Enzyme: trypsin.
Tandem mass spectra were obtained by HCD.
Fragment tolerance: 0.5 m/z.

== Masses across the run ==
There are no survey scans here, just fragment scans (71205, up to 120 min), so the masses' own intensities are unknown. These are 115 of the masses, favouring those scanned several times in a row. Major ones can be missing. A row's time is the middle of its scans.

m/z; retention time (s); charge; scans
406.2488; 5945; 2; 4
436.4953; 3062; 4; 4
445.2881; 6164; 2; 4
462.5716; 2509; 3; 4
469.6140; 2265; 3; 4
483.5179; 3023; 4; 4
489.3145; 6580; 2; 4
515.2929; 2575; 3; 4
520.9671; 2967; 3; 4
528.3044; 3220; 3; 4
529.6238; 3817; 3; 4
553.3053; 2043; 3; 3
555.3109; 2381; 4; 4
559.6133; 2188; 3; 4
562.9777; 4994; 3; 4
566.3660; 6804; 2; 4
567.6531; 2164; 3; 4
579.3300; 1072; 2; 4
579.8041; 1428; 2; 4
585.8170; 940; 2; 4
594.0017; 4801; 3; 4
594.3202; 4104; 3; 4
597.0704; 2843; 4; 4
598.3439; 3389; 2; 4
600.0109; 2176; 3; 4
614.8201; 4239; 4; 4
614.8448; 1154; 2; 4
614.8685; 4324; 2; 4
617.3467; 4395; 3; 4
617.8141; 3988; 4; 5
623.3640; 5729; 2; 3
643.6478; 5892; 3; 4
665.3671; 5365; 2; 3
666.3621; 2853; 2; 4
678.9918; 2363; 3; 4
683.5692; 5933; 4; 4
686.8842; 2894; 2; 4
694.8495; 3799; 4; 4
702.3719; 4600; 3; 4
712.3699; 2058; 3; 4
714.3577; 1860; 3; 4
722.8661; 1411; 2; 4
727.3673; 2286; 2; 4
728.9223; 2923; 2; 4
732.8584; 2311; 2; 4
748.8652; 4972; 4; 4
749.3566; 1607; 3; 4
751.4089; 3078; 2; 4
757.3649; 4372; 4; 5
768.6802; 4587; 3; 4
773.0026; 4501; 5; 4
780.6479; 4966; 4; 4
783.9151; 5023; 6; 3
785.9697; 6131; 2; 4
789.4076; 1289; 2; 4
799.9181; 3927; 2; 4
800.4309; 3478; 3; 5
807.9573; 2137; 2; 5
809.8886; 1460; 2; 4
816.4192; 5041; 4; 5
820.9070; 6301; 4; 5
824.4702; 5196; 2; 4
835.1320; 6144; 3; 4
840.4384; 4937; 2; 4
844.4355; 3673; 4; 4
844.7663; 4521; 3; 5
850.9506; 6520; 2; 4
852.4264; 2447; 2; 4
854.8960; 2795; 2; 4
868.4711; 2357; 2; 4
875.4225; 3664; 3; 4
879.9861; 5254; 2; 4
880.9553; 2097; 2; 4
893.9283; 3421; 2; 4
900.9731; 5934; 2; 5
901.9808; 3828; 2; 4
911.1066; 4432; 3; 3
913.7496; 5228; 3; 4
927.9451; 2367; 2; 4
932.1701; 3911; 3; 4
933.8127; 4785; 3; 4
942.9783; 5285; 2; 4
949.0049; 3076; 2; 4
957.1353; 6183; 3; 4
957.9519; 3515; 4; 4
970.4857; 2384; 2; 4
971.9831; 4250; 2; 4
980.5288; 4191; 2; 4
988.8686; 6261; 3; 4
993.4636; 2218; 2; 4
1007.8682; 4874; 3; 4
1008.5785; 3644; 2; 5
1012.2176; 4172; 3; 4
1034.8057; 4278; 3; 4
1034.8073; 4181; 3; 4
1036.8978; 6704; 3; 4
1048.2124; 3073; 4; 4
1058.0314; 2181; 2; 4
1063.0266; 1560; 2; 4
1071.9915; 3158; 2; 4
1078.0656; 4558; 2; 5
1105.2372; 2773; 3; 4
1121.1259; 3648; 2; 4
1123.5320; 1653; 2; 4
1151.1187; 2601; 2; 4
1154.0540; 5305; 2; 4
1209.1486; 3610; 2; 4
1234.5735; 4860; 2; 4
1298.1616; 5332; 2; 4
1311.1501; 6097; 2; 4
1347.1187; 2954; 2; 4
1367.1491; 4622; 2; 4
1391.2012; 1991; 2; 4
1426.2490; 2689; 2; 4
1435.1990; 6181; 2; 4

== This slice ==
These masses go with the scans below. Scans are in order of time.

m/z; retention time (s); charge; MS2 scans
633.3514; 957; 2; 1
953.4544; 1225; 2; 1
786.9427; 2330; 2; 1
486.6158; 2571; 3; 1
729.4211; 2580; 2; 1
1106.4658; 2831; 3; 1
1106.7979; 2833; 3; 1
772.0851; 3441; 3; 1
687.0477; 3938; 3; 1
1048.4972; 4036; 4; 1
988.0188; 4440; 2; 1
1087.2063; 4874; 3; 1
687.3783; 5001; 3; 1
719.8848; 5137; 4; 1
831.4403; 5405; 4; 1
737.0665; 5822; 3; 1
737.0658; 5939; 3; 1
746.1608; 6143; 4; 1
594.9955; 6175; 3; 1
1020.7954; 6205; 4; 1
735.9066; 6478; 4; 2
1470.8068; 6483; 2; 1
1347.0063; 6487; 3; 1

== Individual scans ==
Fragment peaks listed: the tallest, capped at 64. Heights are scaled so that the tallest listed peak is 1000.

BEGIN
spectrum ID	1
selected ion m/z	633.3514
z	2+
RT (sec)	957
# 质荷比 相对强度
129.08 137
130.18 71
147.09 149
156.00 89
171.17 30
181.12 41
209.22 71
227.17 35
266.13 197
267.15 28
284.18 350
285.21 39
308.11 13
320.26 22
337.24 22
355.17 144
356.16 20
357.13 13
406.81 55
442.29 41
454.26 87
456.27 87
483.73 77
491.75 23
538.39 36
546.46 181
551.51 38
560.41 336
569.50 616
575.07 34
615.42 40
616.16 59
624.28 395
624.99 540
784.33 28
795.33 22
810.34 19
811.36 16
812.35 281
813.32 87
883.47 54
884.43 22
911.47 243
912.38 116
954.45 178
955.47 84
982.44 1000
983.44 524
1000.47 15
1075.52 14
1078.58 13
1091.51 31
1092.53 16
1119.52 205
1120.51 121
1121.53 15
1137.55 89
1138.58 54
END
Assignments: y1 at 147.09; y2 at 284.18; y3 at 355.17; y4 at 454.26; y8++ at 483.73; b2 at 171.17; b4 at 456.27; b5 at 569.50; b7 at 812.35; b7++ at 406.81; b8 at 911.47; b9 at 982.44; b9++ at 491.75; b10 at 1119.52; b10++ at 560.41; y1-H2O at 129.08; y2-H2O at 266.13; y3-H2O at 337.24; y9-NH3 at 1078.58; b7-NH3 at 795.33; a7 at 784.33; a8 at 883.47; a9 at 954.45; a10 at 1091.51; precursor-H2O++ at 624.28; y3 iso1 at 356.16; b7 iso1 at 813.32; b8 iso1 at 912.38; b9 iso1 at 983.44; b10 iso1 at 1120.51
Ranked matches:
1) VAERLNEVAHK, 0.99

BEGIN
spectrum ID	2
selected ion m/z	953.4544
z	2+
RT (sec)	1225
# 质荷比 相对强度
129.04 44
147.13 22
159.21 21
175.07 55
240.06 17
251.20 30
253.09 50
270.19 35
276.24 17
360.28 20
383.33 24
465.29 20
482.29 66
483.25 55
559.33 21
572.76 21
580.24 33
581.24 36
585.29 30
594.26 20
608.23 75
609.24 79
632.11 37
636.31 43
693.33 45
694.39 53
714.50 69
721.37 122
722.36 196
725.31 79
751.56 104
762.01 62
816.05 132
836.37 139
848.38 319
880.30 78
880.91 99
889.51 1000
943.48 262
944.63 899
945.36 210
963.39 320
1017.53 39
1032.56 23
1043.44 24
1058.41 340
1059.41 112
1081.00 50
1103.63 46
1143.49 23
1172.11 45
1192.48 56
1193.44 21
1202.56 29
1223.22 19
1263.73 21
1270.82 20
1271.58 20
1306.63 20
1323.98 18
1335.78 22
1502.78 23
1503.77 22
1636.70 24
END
Assignments: y1 at 147.13; y2 at 276.24; y7 at 848.38; y8 at 963.39; y8++ at 482.29; y10 at 1192.48; y14 at 1636.70; b2 at 270.19; b3 at 383.33; b5 at 585.29; b6 at 714.50; b8 at 943.48; b9 at 1058.41; b11 at 1271.58; b11++ at 636.31; b13++ at 751.56; b14++ at 816.05; y1-H2O at 129.04; y8-H2O at 945.36; b2-NH3 at 253.09; precursor-H2O++ at 944.63; b9 iso1 at 1059.41; y10 iso1 at 1193.44
Ranked matches:
1) LRIAMENDDGRTEEEK, 0.99

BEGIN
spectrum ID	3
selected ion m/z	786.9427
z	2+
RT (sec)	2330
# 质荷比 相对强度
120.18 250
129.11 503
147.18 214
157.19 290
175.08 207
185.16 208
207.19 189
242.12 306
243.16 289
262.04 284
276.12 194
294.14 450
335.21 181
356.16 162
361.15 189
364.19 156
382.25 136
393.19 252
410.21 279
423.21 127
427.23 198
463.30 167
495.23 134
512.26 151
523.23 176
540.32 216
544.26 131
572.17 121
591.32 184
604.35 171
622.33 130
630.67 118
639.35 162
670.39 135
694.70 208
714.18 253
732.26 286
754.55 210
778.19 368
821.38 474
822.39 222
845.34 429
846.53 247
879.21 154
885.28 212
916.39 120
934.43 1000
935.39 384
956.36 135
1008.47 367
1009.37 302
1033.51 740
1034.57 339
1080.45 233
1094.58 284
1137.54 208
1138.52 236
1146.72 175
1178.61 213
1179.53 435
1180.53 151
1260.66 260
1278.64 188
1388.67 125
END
Assignments: y1 at 147.18; y3 at 335.21; y4 at 463.30; y6 at 591.32; y8 at 821.38; y9 at 934.43; y10 at 1033.51; y11 at 1146.72; y12 at 1260.66; y14 at 1388.67; b2 at 185.16; b3 at 242.12; b5 at 427.23; b6 at 540.32; b7 at 639.35; y1-H2O at 129.11; b5-NH3 at 410.21; b6-NH3 at 523.23; b7-NH3 at 622.33; b14-NH3 at 1278.64; a2 at 157.19; a6 at 512.26; precursor-H2O++ at 778.19; y8 iso1 at 822.39; y9 iso1 at 935.39; y10 iso1 at 1034.57
Ranked matches:
1) ALGANLVLTEGAKGMK, 0.99

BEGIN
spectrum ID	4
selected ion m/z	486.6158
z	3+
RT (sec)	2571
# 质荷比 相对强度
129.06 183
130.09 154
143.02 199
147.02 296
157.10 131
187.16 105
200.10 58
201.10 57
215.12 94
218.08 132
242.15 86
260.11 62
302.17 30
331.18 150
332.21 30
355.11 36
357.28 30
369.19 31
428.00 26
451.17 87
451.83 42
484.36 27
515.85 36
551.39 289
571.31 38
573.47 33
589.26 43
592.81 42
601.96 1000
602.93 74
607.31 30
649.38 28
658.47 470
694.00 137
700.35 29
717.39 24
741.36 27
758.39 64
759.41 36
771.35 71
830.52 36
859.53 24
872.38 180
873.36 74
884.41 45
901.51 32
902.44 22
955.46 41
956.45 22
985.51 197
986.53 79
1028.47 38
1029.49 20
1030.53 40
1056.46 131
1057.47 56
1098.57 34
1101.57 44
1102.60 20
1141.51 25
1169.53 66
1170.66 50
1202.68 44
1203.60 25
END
Assignments: y1 at 147.02; y2 at 218.08; y3 at 331.18; y8 at 901.51; y8++ at 451.17; y9 at 1030.53; y9++ at 515.85; y10 at 1101.57; y10++ at 551.39; y11 at 1202.68; y11++ at 601.96; y12++ at 658.47; y13++ at 694.00; b2 at 143.02; b4 at 357.28; y1-H2O at 129.06; y2-H2O at 200.10; y8 iso1 at 902.44; y10 iso1 at 1102.60; y11 iso1 at 1203.60
Ranked matches:
1) AAITAEVRLSDLAK, 0.99

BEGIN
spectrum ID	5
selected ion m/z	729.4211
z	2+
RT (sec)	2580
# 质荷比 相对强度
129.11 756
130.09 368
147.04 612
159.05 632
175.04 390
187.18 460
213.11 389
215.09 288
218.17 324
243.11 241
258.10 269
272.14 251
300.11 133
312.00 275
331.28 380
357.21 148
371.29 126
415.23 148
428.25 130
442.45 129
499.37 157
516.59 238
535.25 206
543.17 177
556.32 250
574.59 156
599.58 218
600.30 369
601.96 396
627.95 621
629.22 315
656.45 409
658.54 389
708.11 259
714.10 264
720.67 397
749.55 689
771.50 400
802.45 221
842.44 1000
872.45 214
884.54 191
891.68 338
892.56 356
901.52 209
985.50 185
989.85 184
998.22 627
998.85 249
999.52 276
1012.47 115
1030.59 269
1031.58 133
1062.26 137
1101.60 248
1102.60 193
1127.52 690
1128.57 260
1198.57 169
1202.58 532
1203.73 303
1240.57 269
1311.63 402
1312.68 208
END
The same neutral mass as scan 4, in a different charge state and at about the same time. Shared peaks include scan 4's y2, y3, y8, y9, y10, y11, y11++ and y12++.
Assignments: y1 at 147.04; y2 at 218.17; y3 at 331.28; y7 at 802.45; y8 at 901.52; y9 at 1030.59; y10 at 1101.60; y11 at 1202.58; y11++ at 601.96; y12++ at 658.54; b4 at 357.21; b5 at 428.25; b10 at 1012.47; b11 at 1127.52; b12 at 1240.57; b13 at 1311.63; y1-H2O at 129.11; y8-NH3 at 884.54; b13++ or b7 at 656.45; precursor-H2O++ at 720.67; y9 iso1 at 1031.58; y10 iso1 at 1102.60; b11 iso1 at 1128.57; y11 iso1 at 1203.73; b13 iso1 at 1312.68
Ranked matches:
1) AAITAEVRLSDLAK, 0.99

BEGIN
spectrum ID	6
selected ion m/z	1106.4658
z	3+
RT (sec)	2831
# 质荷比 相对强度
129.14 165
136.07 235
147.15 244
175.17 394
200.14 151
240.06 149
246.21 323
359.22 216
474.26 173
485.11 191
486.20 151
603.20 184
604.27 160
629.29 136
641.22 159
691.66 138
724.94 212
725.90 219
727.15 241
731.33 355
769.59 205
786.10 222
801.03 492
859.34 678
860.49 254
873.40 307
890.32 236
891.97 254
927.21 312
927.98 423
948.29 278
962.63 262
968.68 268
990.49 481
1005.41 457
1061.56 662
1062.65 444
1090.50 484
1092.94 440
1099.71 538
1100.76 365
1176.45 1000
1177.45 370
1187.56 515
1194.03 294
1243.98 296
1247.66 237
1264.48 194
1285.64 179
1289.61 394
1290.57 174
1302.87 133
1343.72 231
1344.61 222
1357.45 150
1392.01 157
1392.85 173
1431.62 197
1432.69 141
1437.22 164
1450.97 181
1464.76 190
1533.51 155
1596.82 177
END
Assignments: y1 at 175.17; y2 at 246.21; y3 at 359.22; y5 at 603.20; y6 at 731.33; y7 at 859.34; y8 at 990.49; y9 at 1061.56; y10 at 1176.45; y11 at 1289.61; b4 at 485.11; b7 at 890.32; b8 at 1005.41; b11 at 1264.48; immonium Y at 136.07; y7 iso1 at 860.49; y9 iso1 at 1062.65; y10 iso1 at 1177.45; y11 iso1 at 1290.57
Ranked matches:
1) EAQRNQYDSGDQYNDDEIDAMQQDELAR, 0.99

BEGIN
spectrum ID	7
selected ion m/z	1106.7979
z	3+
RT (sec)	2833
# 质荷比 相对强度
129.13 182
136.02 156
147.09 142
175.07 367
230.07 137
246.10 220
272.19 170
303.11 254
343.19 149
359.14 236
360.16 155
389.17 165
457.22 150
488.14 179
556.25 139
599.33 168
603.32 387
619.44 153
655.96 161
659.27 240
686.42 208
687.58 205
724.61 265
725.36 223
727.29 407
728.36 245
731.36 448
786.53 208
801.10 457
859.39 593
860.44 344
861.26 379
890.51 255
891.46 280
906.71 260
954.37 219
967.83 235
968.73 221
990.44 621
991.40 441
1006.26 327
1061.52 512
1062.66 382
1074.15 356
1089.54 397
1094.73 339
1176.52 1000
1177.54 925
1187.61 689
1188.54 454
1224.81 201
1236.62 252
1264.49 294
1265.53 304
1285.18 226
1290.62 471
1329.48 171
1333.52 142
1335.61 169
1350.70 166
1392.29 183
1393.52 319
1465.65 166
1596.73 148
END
Assignments: y1 at 175.07; y2 at 246.10; y3 at 359.14; y4 at 488.14; y5 at 603.32; y6 at 731.36; y7 at 859.39; y8 at 990.44; y9 at 1061.52; y10 at 1176.52; b5 at 599.33; b7 at 891.46; b11 at 1265.53; b12 at 1393.52; y16-H2O++ at 954.37; a4 at 457.22; immonium Y at 136.02; y7 iso1 at 860.44; y8 iso1 at 991.40; y9 iso1 at 1062.66; y10 iso1 at 1177.54
Ranked matches:
1) EAQRNQ(deam)YDSGDQYNDDEIDAMQQDELAR, 0.35
2) EAQRN(deam)QYDSGDQYNDDEIDAMQQDELAR, 0.25
3) EAQ(deam)RNQYDSGDQYNDDEIDAMQQDELAR, 0.10
4) EAQRNQYDSGDQ(deam)YNDDEIDAMQQDELAR, 0.10

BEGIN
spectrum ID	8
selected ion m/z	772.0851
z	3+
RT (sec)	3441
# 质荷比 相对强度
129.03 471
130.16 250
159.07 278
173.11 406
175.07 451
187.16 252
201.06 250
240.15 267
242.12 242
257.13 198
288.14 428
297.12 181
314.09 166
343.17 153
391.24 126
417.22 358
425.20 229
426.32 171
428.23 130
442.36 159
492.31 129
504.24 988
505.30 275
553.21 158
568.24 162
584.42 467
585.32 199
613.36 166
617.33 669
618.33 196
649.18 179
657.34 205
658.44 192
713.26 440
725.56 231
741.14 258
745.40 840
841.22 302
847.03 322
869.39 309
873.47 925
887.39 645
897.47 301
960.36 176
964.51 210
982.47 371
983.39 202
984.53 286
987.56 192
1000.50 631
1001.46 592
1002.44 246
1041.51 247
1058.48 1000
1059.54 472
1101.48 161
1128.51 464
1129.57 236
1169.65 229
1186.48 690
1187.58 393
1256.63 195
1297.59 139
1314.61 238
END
Assignments: y1 at 175.07; y2 at 288.14; y3 at 417.22; y4 at 504.24; y5 at 617.33; y6 at 745.40; y7 at 873.47; y8 at 1001.46; y9 at 1058.48; y10 at 1186.48; y11 at 1314.61; b3 at 343.17; b6 at 584.42; b7 at 713.26; b9 at 887.39; b10 at 1000.50; b11 at 1128.51; b12 at 1256.63; b13++ at 657.34; y8-NH3 at 984.53; y9-NH3 at 1041.51; y11-NH3 at 1297.59; b9-H2O at 869.39; b10-H2O at 982.47; y4 iso1 at 505.30; b6 iso1 at 585.32; y5 iso1 at 618.33; b10-H2O iso1 at 983.39; y8 iso1 at 1002.44; y9 iso1 at 1059.54; b11 iso1 at 1129.57; y10 iso1 at 1187.58
Ranked matches:
1) KTLAGLESSIQQGQQQLSELR, 0.50
2) KTIAGLESSIQQGQQQLSELR, 0.50

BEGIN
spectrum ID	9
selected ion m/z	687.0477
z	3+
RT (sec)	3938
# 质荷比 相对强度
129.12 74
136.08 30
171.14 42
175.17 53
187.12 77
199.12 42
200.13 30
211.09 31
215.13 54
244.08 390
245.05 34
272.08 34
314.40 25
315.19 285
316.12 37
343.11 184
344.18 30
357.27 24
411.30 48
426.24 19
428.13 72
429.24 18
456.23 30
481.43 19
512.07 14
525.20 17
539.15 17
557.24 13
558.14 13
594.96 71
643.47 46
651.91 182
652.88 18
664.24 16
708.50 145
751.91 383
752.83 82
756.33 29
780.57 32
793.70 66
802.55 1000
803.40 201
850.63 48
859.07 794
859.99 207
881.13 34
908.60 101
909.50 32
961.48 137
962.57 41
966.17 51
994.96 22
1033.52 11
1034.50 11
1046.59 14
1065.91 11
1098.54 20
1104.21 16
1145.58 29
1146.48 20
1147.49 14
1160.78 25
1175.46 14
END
Assignments: none
Ranked matches: no peptide assigned

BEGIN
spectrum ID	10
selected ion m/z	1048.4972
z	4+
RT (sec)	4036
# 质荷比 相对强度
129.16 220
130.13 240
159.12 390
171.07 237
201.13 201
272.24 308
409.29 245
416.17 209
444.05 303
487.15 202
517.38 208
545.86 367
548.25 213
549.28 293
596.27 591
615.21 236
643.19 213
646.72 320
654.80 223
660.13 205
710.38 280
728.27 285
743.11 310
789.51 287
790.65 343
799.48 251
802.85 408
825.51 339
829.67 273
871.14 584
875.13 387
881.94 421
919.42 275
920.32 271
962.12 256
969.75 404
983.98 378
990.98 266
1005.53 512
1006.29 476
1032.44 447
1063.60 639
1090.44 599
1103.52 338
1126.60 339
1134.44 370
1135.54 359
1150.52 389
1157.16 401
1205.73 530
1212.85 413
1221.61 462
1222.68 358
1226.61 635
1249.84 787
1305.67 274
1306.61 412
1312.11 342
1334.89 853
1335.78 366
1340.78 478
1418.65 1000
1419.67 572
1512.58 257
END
Assignments: y3 at 409.29; y6 at 728.27; y7 at 799.48; y10 at 1090.44; y11++ at 596.27; y12 at 1306.61; y21++ at 1157.16; y31+++ at 1150.52; y35+++ at 1249.84; y38+++ at 1340.78; b2 at 171.07; b5 at 444.05; b16 at 1512.58; b18++ at 875.13; b24++ at 1205.73; b28+++ at 962.12; y8-NH3 at 919.42; a5 at 416.17; a6 at 487.15; y6-H2O or y13++ at 710.38; b17++ or b10-H2O at 825.51; b13 or y22++ at 1221.61
Ranked matches:
1) VASGEAGGITQHIGAYHVETENGMITFLDTPGHAAFTSM(ox)R selected as M+1, 0.65
2) VASGEAGGITQHIGAYHVETEN(deam)GMITFLDTPGHAAFTSM(ox)R, 0.20

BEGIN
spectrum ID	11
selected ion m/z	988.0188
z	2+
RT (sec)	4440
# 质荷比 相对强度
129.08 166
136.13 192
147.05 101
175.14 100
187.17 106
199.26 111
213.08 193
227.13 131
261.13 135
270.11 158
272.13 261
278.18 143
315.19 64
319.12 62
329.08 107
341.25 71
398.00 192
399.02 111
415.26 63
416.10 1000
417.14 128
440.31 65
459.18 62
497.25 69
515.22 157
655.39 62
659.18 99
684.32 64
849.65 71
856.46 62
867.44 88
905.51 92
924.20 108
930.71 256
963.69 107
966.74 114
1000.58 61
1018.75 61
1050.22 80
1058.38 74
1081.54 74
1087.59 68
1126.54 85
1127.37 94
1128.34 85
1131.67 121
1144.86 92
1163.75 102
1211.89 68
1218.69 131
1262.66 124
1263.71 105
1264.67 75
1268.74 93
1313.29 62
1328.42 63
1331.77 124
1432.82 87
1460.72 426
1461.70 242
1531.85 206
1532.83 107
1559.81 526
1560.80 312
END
Assignments: y1 at 147.05; y3 at 319.12; y4 at 416.10; y5 at 515.22; b2 at 227.13; b8 at 867.44; b10 at 1087.59; b11 at 1218.69; b12 at 1331.77; b13 at 1460.72; b14 at 1559.81; y1-H2O at 129.08; y5-H2O at 497.25; b8-H2O at 849.65; a2 at 199.26; a14 at 1531.85; immonium Y at 136.13; y4 iso1 at 417.14; b13 iso1 at 1461.70; b14 iso1 at 1560.80
Ranked matches:
1) LIQTVRGVGYMLEVPDGQ, 0.99

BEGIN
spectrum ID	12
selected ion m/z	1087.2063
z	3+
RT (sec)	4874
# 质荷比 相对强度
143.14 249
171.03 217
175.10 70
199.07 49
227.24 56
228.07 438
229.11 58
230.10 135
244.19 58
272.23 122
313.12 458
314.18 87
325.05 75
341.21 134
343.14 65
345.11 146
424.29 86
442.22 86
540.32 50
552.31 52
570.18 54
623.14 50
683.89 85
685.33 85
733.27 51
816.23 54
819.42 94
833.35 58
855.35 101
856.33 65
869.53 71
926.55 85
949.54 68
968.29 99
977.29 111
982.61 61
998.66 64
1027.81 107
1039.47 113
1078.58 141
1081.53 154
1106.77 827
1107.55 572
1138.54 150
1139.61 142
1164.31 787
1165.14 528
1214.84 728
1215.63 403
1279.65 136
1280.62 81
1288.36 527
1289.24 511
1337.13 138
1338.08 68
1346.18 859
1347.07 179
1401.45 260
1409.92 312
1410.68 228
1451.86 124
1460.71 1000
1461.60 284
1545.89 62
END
Assignments: y1 at 175.10; y7 at 855.35; y9 at 1039.47; y10 at 1138.54; y12++ at 683.89; y15++ at 819.42; y16++ at 869.53; y17++ at 926.55; y18++ at 977.29; y19++ at 1027.81; y21++ at 1106.77; y22++ at 1164.31; y23++ at 1214.84; y24++ at 1288.36; y26++ at 1409.92; b2 at 171.03; b3 at 228.07; b4 at 341.21; b5 at 442.22; b6 at 570.18; b7 at 685.33; b7++ at 343.14; y5-NH3 at 623.14; b5-H2O at 424.29; b6-H2O at 552.31; a2 at 143.14; y25-NH3++ or y25-H2O++ at 1337.13; precursor-H2O+++ at 1081.53; y7 iso1 at 856.33
Ranked matches:
1) VAGITQDFTDGTTTNTGRGLDVAISQNGFFR, 0.99

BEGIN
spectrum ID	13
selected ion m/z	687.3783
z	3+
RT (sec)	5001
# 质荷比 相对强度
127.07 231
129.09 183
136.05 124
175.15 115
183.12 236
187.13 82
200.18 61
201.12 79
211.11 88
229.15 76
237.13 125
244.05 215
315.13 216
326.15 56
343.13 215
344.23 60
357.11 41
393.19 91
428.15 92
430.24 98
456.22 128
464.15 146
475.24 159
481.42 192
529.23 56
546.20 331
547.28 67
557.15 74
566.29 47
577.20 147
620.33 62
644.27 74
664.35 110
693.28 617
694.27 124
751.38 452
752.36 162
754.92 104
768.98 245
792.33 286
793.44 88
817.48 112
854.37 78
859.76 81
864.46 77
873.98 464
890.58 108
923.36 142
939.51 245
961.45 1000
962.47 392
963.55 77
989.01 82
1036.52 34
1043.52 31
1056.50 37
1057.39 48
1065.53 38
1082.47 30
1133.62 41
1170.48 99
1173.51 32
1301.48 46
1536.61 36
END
Assignments: y1 at 175.15; y4 at 430.24; y5 at 577.20; y6 at 664.35; y7 at 751.38; y8 at 864.46; y9 at 961.45; y9++ at 481.42; y16++ at 859.76; b2 at 129.09; b3 at 244.05; b4 at 343.13; b5 at 456.22; b6 at 557.15; b7 at 644.27; b4-NH3 at 326.15; b9-NH3 at 854.37; b11-NH3 at 1082.47; a4 at 315.13; a5 at 428.15; a6 at 529.23; y9 iso1 at 962.47
Ranked matches:
1) AGDVITSLNGK(carb)PISSFAALR, 0.90

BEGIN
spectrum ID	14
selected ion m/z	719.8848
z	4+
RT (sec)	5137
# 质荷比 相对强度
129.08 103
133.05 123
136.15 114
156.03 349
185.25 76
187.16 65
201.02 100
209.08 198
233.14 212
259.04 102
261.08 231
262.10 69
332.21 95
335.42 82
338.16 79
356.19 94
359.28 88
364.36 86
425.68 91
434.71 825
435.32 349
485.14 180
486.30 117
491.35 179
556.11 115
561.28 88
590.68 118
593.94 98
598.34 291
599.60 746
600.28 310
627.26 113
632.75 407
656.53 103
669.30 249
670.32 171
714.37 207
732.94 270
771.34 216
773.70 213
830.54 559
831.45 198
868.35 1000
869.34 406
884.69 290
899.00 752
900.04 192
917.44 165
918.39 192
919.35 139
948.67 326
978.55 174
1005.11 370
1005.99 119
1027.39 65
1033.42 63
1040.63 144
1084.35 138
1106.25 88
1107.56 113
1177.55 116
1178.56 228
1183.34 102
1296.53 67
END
Assignments: y1 at 156.03; y3 at 356.19; y6 at 627.26; y7 at 714.37; y8 at 771.34; y9 at 868.35; y9++ at 434.71; y10++ at 491.35; y20++ at 1040.63; b2 at 209.08; b4 at 485.14; b6 at 669.30; b6++ at 335.42; b9 at 1027.39; b10 at 1084.35; b12 at 1296.53; b15++ at 830.54; b16++ at 899.00; b16+++ at 599.60; b17++ at 948.67; b17+++ at 632.75; b18++ at 1005.11; b5 or y17+++ at 598.34; y9 iso1 at 869.34
Ranked matches:
1) HAEFLAQDDGVIHLLHVLPGSASLSLH, 0.99

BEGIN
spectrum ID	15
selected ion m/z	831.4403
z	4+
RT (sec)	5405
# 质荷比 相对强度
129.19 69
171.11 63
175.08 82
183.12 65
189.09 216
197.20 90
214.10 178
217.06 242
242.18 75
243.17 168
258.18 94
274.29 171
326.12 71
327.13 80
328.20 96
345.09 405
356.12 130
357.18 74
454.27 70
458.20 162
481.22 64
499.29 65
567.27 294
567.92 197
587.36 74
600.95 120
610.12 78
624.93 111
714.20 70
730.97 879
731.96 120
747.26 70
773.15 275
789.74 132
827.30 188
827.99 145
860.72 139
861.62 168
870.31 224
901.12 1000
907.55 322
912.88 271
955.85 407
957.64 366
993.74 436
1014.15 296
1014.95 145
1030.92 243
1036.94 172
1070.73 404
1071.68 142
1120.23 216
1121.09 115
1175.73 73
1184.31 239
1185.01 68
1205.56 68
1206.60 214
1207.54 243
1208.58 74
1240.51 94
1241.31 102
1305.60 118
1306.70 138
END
Assignments: y1 at 175.08; y2 at 274.29; y9++ at 567.27; y10++ at 624.93; y12++ at 730.97; y15++ at 901.12; y16++ at 957.64; y17++ at 1014.15; y18++ at 1070.73; y18+++ at 714.20; y19++ at 1120.23; y19+++ at 747.26; y20++ at 1184.31; y21++ at 1240.51; y22+++ at 870.31; y23+++ at 912.88; y24+++ at 955.85; y25+++ at 993.74; b2 at 217.06; b3 at 345.09; b4 at 458.20; b5 at 587.36; y4-NH3 at 499.29; b3-H2O at 327.13; b3-NH3 at 328.20; a2 at 189.09
Ranked matches:
1) SEQLEQQLQVLLLPKDPDDERNAFLEVR, 0.99

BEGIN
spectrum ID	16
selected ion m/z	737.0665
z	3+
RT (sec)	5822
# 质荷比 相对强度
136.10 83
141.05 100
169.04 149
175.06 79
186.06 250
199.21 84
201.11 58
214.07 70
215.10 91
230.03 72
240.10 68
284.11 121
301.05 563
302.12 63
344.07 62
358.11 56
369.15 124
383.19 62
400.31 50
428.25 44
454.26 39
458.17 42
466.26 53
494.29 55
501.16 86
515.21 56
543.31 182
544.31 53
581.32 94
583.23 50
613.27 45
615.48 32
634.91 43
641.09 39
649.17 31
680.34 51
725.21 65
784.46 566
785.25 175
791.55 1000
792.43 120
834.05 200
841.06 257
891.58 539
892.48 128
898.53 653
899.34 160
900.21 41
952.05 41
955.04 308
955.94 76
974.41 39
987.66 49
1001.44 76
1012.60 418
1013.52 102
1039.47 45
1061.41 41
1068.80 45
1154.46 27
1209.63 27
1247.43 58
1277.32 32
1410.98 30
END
Assignments: y1 at 175.06; y4 at 543.31; y8 at 987.66; y8++ at 494.29; y10++ at 615.48; y14++ at 791.55; y15++ at 841.06; y16++ at 898.53; y17++ at 955.04; y18++ at 1012.60; b2 at 186.06; b3 at 301.05; b7 at 725.21; b16++ at 834.05; b2-NH3 at 169.04; b3-NH3 at 284.11; a5 at 501.16; y4 iso1 at 544.31
Ranked matches:
1) ANDIDVPAALID(me)SEIDVLRR, 0.30
2) ANDIDVPAALIDSEID(me)VLRR, 0.25
3) ANDID(me)VPAALIDSEIDVLRR, 0.15
4) ANDIDVPAALIDSE(me)IDVLRR, 0.10

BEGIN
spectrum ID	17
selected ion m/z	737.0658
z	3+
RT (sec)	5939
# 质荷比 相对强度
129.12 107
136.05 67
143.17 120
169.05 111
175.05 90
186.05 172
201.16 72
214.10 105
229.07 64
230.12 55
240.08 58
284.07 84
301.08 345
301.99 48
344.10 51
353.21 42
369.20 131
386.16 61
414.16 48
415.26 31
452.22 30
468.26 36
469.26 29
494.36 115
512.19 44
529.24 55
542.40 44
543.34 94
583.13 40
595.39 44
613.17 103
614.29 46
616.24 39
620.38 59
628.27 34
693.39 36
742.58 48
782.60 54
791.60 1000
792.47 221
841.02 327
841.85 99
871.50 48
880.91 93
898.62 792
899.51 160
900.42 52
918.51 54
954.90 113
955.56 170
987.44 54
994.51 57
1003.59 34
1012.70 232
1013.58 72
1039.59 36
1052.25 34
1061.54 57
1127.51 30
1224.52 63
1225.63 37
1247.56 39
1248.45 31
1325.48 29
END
Assignments: none
Ranked matches: no peptide assigned

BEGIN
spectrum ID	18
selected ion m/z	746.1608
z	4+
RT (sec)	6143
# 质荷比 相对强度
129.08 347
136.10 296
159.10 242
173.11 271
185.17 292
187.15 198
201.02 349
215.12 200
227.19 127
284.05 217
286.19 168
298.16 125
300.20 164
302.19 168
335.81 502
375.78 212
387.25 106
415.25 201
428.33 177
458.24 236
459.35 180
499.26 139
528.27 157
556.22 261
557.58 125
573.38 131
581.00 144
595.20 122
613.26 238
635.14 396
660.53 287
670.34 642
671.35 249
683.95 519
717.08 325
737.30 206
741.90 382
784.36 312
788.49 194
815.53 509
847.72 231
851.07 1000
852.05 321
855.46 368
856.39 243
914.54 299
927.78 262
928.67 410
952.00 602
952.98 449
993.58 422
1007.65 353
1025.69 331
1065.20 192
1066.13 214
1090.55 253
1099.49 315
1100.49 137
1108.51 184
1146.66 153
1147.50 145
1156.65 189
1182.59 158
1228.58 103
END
Assignments: y4 at 458.24; y5 at 573.38; y6 at 670.34; y6++ at 335.81; y7 at 784.36; y8 at 855.46; y8++ at 428.33; y14++ at 815.53; y15++ at 851.07; y18++ at 993.58; b2 at 201.02; b3 at 302.19; b4 at 415.25; b5 at 528.27; b12 at 1182.59; b18++ at 914.54; b19++ at 1007.65; b21++ at 1099.49; b22++ at 1156.65; b3-H2O at 284.05; b21-H2O++ at 1090.55; a2 or y3++ at 173.11; y5-NH3 or b11++ at 556.22; immonium W at 159.10; y6 iso1 at 671.35; y8 iso1 at 856.39
Ranked matches:
1) AETLIGKGLIDAVAFGRDWIANPDLVAR, 0.99

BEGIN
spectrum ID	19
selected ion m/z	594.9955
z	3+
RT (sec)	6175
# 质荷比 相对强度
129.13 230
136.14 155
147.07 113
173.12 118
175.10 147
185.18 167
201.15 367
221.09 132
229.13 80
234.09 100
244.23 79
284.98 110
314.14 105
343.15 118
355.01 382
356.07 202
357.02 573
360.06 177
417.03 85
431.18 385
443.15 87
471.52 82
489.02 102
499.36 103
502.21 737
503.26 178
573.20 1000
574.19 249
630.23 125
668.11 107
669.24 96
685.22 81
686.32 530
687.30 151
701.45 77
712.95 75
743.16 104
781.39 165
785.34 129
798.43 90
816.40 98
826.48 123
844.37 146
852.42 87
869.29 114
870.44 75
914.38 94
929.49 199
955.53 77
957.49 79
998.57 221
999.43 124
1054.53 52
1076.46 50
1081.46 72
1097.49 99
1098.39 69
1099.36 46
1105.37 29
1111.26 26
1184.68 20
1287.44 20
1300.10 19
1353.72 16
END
Assignments: y1 at 175.10; y3 at 360.06; y4 at 431.18; y5 at 502.21; y6 at 573.20; y7 at 686.32; y8 at 785.34; y9 at 914.38; b2 at 201.15; b3 at 314.14; b4 at 443.15; b6 at 685.22; b7 at 798.43; b8 at 869.29; b9 at 998.57; b10 at 1097.49; y2-NH3 at 229.13; y11-NH3 at 1081.46; b7-NH3 at 781.39; a2 at 173.12; b6++ or y3-NH3 at 343.15; y5 iso1 at 503.26; y6 iso1 at 574.19; y7 iso1 at 687.30; b8 iso1 at 870.44; b9 iso1 at 999.43
Ranked matches:
1) AELEAK(carb)LAEVLAAANAR, 0.85

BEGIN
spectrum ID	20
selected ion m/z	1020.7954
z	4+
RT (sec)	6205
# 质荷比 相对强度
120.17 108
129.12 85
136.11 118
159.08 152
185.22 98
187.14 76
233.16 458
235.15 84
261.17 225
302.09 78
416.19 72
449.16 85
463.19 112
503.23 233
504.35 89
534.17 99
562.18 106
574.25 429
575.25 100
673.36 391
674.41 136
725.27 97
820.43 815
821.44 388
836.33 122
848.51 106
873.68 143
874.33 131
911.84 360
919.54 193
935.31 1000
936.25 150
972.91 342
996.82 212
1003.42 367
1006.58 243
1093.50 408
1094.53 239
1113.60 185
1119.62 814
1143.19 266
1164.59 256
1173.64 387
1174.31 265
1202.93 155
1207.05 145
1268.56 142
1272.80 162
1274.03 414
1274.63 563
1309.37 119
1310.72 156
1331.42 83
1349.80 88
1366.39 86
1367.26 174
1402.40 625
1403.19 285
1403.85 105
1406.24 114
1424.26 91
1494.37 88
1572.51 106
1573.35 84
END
Assignments: y3 at 416.19; y4 at 503.23; y5 at 574.25; y6 at 673.36; y7 at 820.43; y8 at 919.54; y9 at 1006.58; y10 at 1093.50; y11 at 1164.59; y24++ at 1309.37; y26++ at 1406.24; y31+++ at 1119.62; y32+++ at 1173.64; y35+++ at 1274.03; b2 at 261.17; b4 at 463.19; b5 at 562.18; b6 at 725.27; b22+++ at 836.33; b24+++ at 911.84; b25++ at 1402.40; b25+++ at 935.31; b26+++ at 972.91; b27++ at 1494.37; b27+++ at 996.82; a2 at 233.16; y29++ or b29-H2O++ at 1572.51; immonium Y at 136.11; y4 iso1 at 504.35; y5 iso1 at 575.25; y6 iso1 at 674.41; y7 iso1 at 821.44; y10 iso1 at 1094.53
Ranked matches:
1) FLSDVYPDGFKGHTLTLSERNQLLAIASSVFVASQLR, 0.99

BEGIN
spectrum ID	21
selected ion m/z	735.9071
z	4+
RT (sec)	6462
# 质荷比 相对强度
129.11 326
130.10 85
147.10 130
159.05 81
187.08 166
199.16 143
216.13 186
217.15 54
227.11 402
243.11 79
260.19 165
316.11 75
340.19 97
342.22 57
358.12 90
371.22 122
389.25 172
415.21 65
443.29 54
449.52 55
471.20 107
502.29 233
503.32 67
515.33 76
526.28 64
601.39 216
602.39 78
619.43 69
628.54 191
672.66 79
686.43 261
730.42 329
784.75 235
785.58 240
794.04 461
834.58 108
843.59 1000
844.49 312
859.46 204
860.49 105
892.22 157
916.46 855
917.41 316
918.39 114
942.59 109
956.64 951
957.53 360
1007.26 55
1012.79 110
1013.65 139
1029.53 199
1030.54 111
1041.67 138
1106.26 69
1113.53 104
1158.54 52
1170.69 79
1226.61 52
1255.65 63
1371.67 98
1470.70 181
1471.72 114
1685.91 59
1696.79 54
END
Assignments: y1 at 147.10; y2 at 260.19; y3 at 389.25; y4 at 502.29; y5 at 601.39; y6 at 730.42; y7 at 859.46; y8 at 916.46; y9 at 1029.53; y9++ at 515.33; y10 at 1158.54; y11 at 1255.65; y11++ at 628.54; y17++ at 1007.26; b2 at 216.13; b6 at 686.43; b13++ at 794.04; b14 at 1685.91; b14++ at 843.59; b15++ at 892.22; b16++ at 956.64; b19++ at 1106.26; y1-H2O at 129.11; y2-NH3 at 243.11; y3-H2O at 371.22; b2-NH3 at 199.16; b14-H2O++ at 834.58; b18++ or b9 at 1041.67; y4 iso1 at 503.32; y5 iso1 at 602.39; y7 iso1 at 860.49; y8 iso1 at 917.41; y9 iso1 at 1030.54
Ranked matches:
1) SKPEMLIELFRIEVPEIGEEVIEIK, 0.99

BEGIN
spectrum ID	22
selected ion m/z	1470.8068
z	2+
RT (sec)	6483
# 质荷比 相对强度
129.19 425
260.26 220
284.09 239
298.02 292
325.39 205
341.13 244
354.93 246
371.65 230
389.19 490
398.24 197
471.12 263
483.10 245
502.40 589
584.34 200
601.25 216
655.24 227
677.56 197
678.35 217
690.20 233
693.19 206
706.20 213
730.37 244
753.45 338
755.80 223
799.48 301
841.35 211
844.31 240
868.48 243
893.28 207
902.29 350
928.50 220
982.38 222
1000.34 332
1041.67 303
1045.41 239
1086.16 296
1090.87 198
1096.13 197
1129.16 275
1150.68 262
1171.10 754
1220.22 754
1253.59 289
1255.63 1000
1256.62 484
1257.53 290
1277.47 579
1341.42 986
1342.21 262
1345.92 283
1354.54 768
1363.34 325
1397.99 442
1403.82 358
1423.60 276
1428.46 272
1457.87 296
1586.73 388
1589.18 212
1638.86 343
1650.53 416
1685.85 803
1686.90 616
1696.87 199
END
The same neutral mass as scan 21, at another charge and at about the same time. Recurring here: that scan's b14, y2, y3, y4, y5, y6 and y11.
Assignments: y2 at 260.26; y3 at 389.19; y4 at 502.40; y5 at 601.25; y6 at 730.37; y11 at 1255.63; y12 at 1354.54; y12++ at 678.35; y23++ at 1363.34; b7 at 799.48; b8 at 928.50; b9 at 1041.67; b12 at 1457.87; b13 at 1586.73; b14 at 1685.85; b21++ at 1220.22; b23++ at 1341.42; b24++ at 1397.99; y1-H2O at 129.19; y5-NH3 at 584.34; y7-H2O at 841.35; y11 iso1 at 1256.62; b14 iso1 at 1686.90
Ranked matches:
1) SKPEMLIELFRIEVPEIGEEVIEIK, 0.99

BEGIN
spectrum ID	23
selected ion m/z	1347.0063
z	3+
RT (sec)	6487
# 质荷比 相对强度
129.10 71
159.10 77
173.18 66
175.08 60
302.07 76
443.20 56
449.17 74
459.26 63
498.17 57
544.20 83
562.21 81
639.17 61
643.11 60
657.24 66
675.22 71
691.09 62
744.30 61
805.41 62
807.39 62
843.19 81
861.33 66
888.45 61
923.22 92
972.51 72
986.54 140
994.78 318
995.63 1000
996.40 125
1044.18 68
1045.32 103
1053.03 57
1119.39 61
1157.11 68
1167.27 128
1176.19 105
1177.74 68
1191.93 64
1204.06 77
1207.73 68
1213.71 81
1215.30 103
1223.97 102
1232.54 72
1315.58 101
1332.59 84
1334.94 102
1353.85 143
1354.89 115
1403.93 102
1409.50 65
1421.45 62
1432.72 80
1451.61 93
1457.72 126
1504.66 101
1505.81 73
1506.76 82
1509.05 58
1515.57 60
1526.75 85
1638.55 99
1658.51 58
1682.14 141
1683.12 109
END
Assignments: y4 at 459.26; y7 at 807.39; y10 at 1177.74; y18++ at 994.78; y24++ at 1353.85; y30++ at 1682.14; b2 at 173.18; b3 at 302.07; b4 at 449.17; b5 at 562.21; b6 at 675.22; b8 at 861.33; b11 at 1232.54; y1-H2O at 129.10; b5-H2O at 544.20; b6-H2O at 657.24; b9-NH3 at 972.51; b22++ or y22-NH3++ at 1223.97; y26-H2O++ or y26-NH3++ at 1451.61; immonium W at 159.10
Ranked matches:
1) TAEM(ox)LLGEQENVGWIDFVPGENAETLIEKYNAQLAK selected as M+2, 0.50
2) TAEM(ox)LLGEQENVGWIDFVPGEN(deam)AETLIEKYNAQLAK selected as M+1, 0.20
3) TAEM(ox)LLGEQ(deam)ENVGWIDFVPGENAETLIEKYNAQLAK selected as M+1, 0.10
4) TAEM(ox)LLGEQEN(deam)VGWIDFVPGENAETLIEKYNAQLAK selected as M+1, 0.05

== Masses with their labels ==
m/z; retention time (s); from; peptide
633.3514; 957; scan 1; VAERLNEVAHK
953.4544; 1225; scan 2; LRIAMENDDGRTEEEK
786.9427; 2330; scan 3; ALGANLVLTEGAKGMK
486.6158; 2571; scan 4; AAITAEVRLSDLAK
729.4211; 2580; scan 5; AAITAEVRLSDLAK
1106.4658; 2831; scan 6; EAQRNQYDSGDQYNDDEIDAMQQDELAR
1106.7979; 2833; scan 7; EAQRNQ(deam)YDSGDQYNDDEIDAMQQDELAR (only a guess)
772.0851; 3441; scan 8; KTLAGLESSIQQGQQQLSELR (I or L uncertain)
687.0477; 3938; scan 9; not assigned
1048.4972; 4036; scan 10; VASGEAGGITQHIGAYHVETENGMITFLDTPGHAAFTSM(ox)R selected as M+1 (modification uncertain)
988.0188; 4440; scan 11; LIQTVRGVGYMLEVPDGQ
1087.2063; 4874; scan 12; VAGITQDFTDGTTTNTGRGLDVAISQNGFFR
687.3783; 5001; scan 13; AGDVITSLNGK(carb)PISSFAALR
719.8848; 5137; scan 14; HAEFLAQDDGVIHLLHVLPGSASLSLH
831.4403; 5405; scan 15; SEQLEQQLQVLLLPKDPDDERNAFLEVR
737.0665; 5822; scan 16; ANDIDVPAALID(me)SEIDVLRR (only a guess)
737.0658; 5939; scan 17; not assigned
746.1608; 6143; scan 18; AETLIGKGLIDAVAFGRDWIANPDLVAR
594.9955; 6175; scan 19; AELEAK(carb)LAEVLAAANAR
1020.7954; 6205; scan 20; FLSDVYPDGFKGHTLTLSERNQLLAIASSVFVASQLR
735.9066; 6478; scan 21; SKPEMLIELFRIEVPEIGEEVIEIK
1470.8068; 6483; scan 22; SKPEMLIELFRIEVPEIGEEVIEIK
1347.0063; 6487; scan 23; TAEM(ox)LLGEQENVGWIDFVPGENAETLIEKYNAQLAK selected as M+2 (uncertain)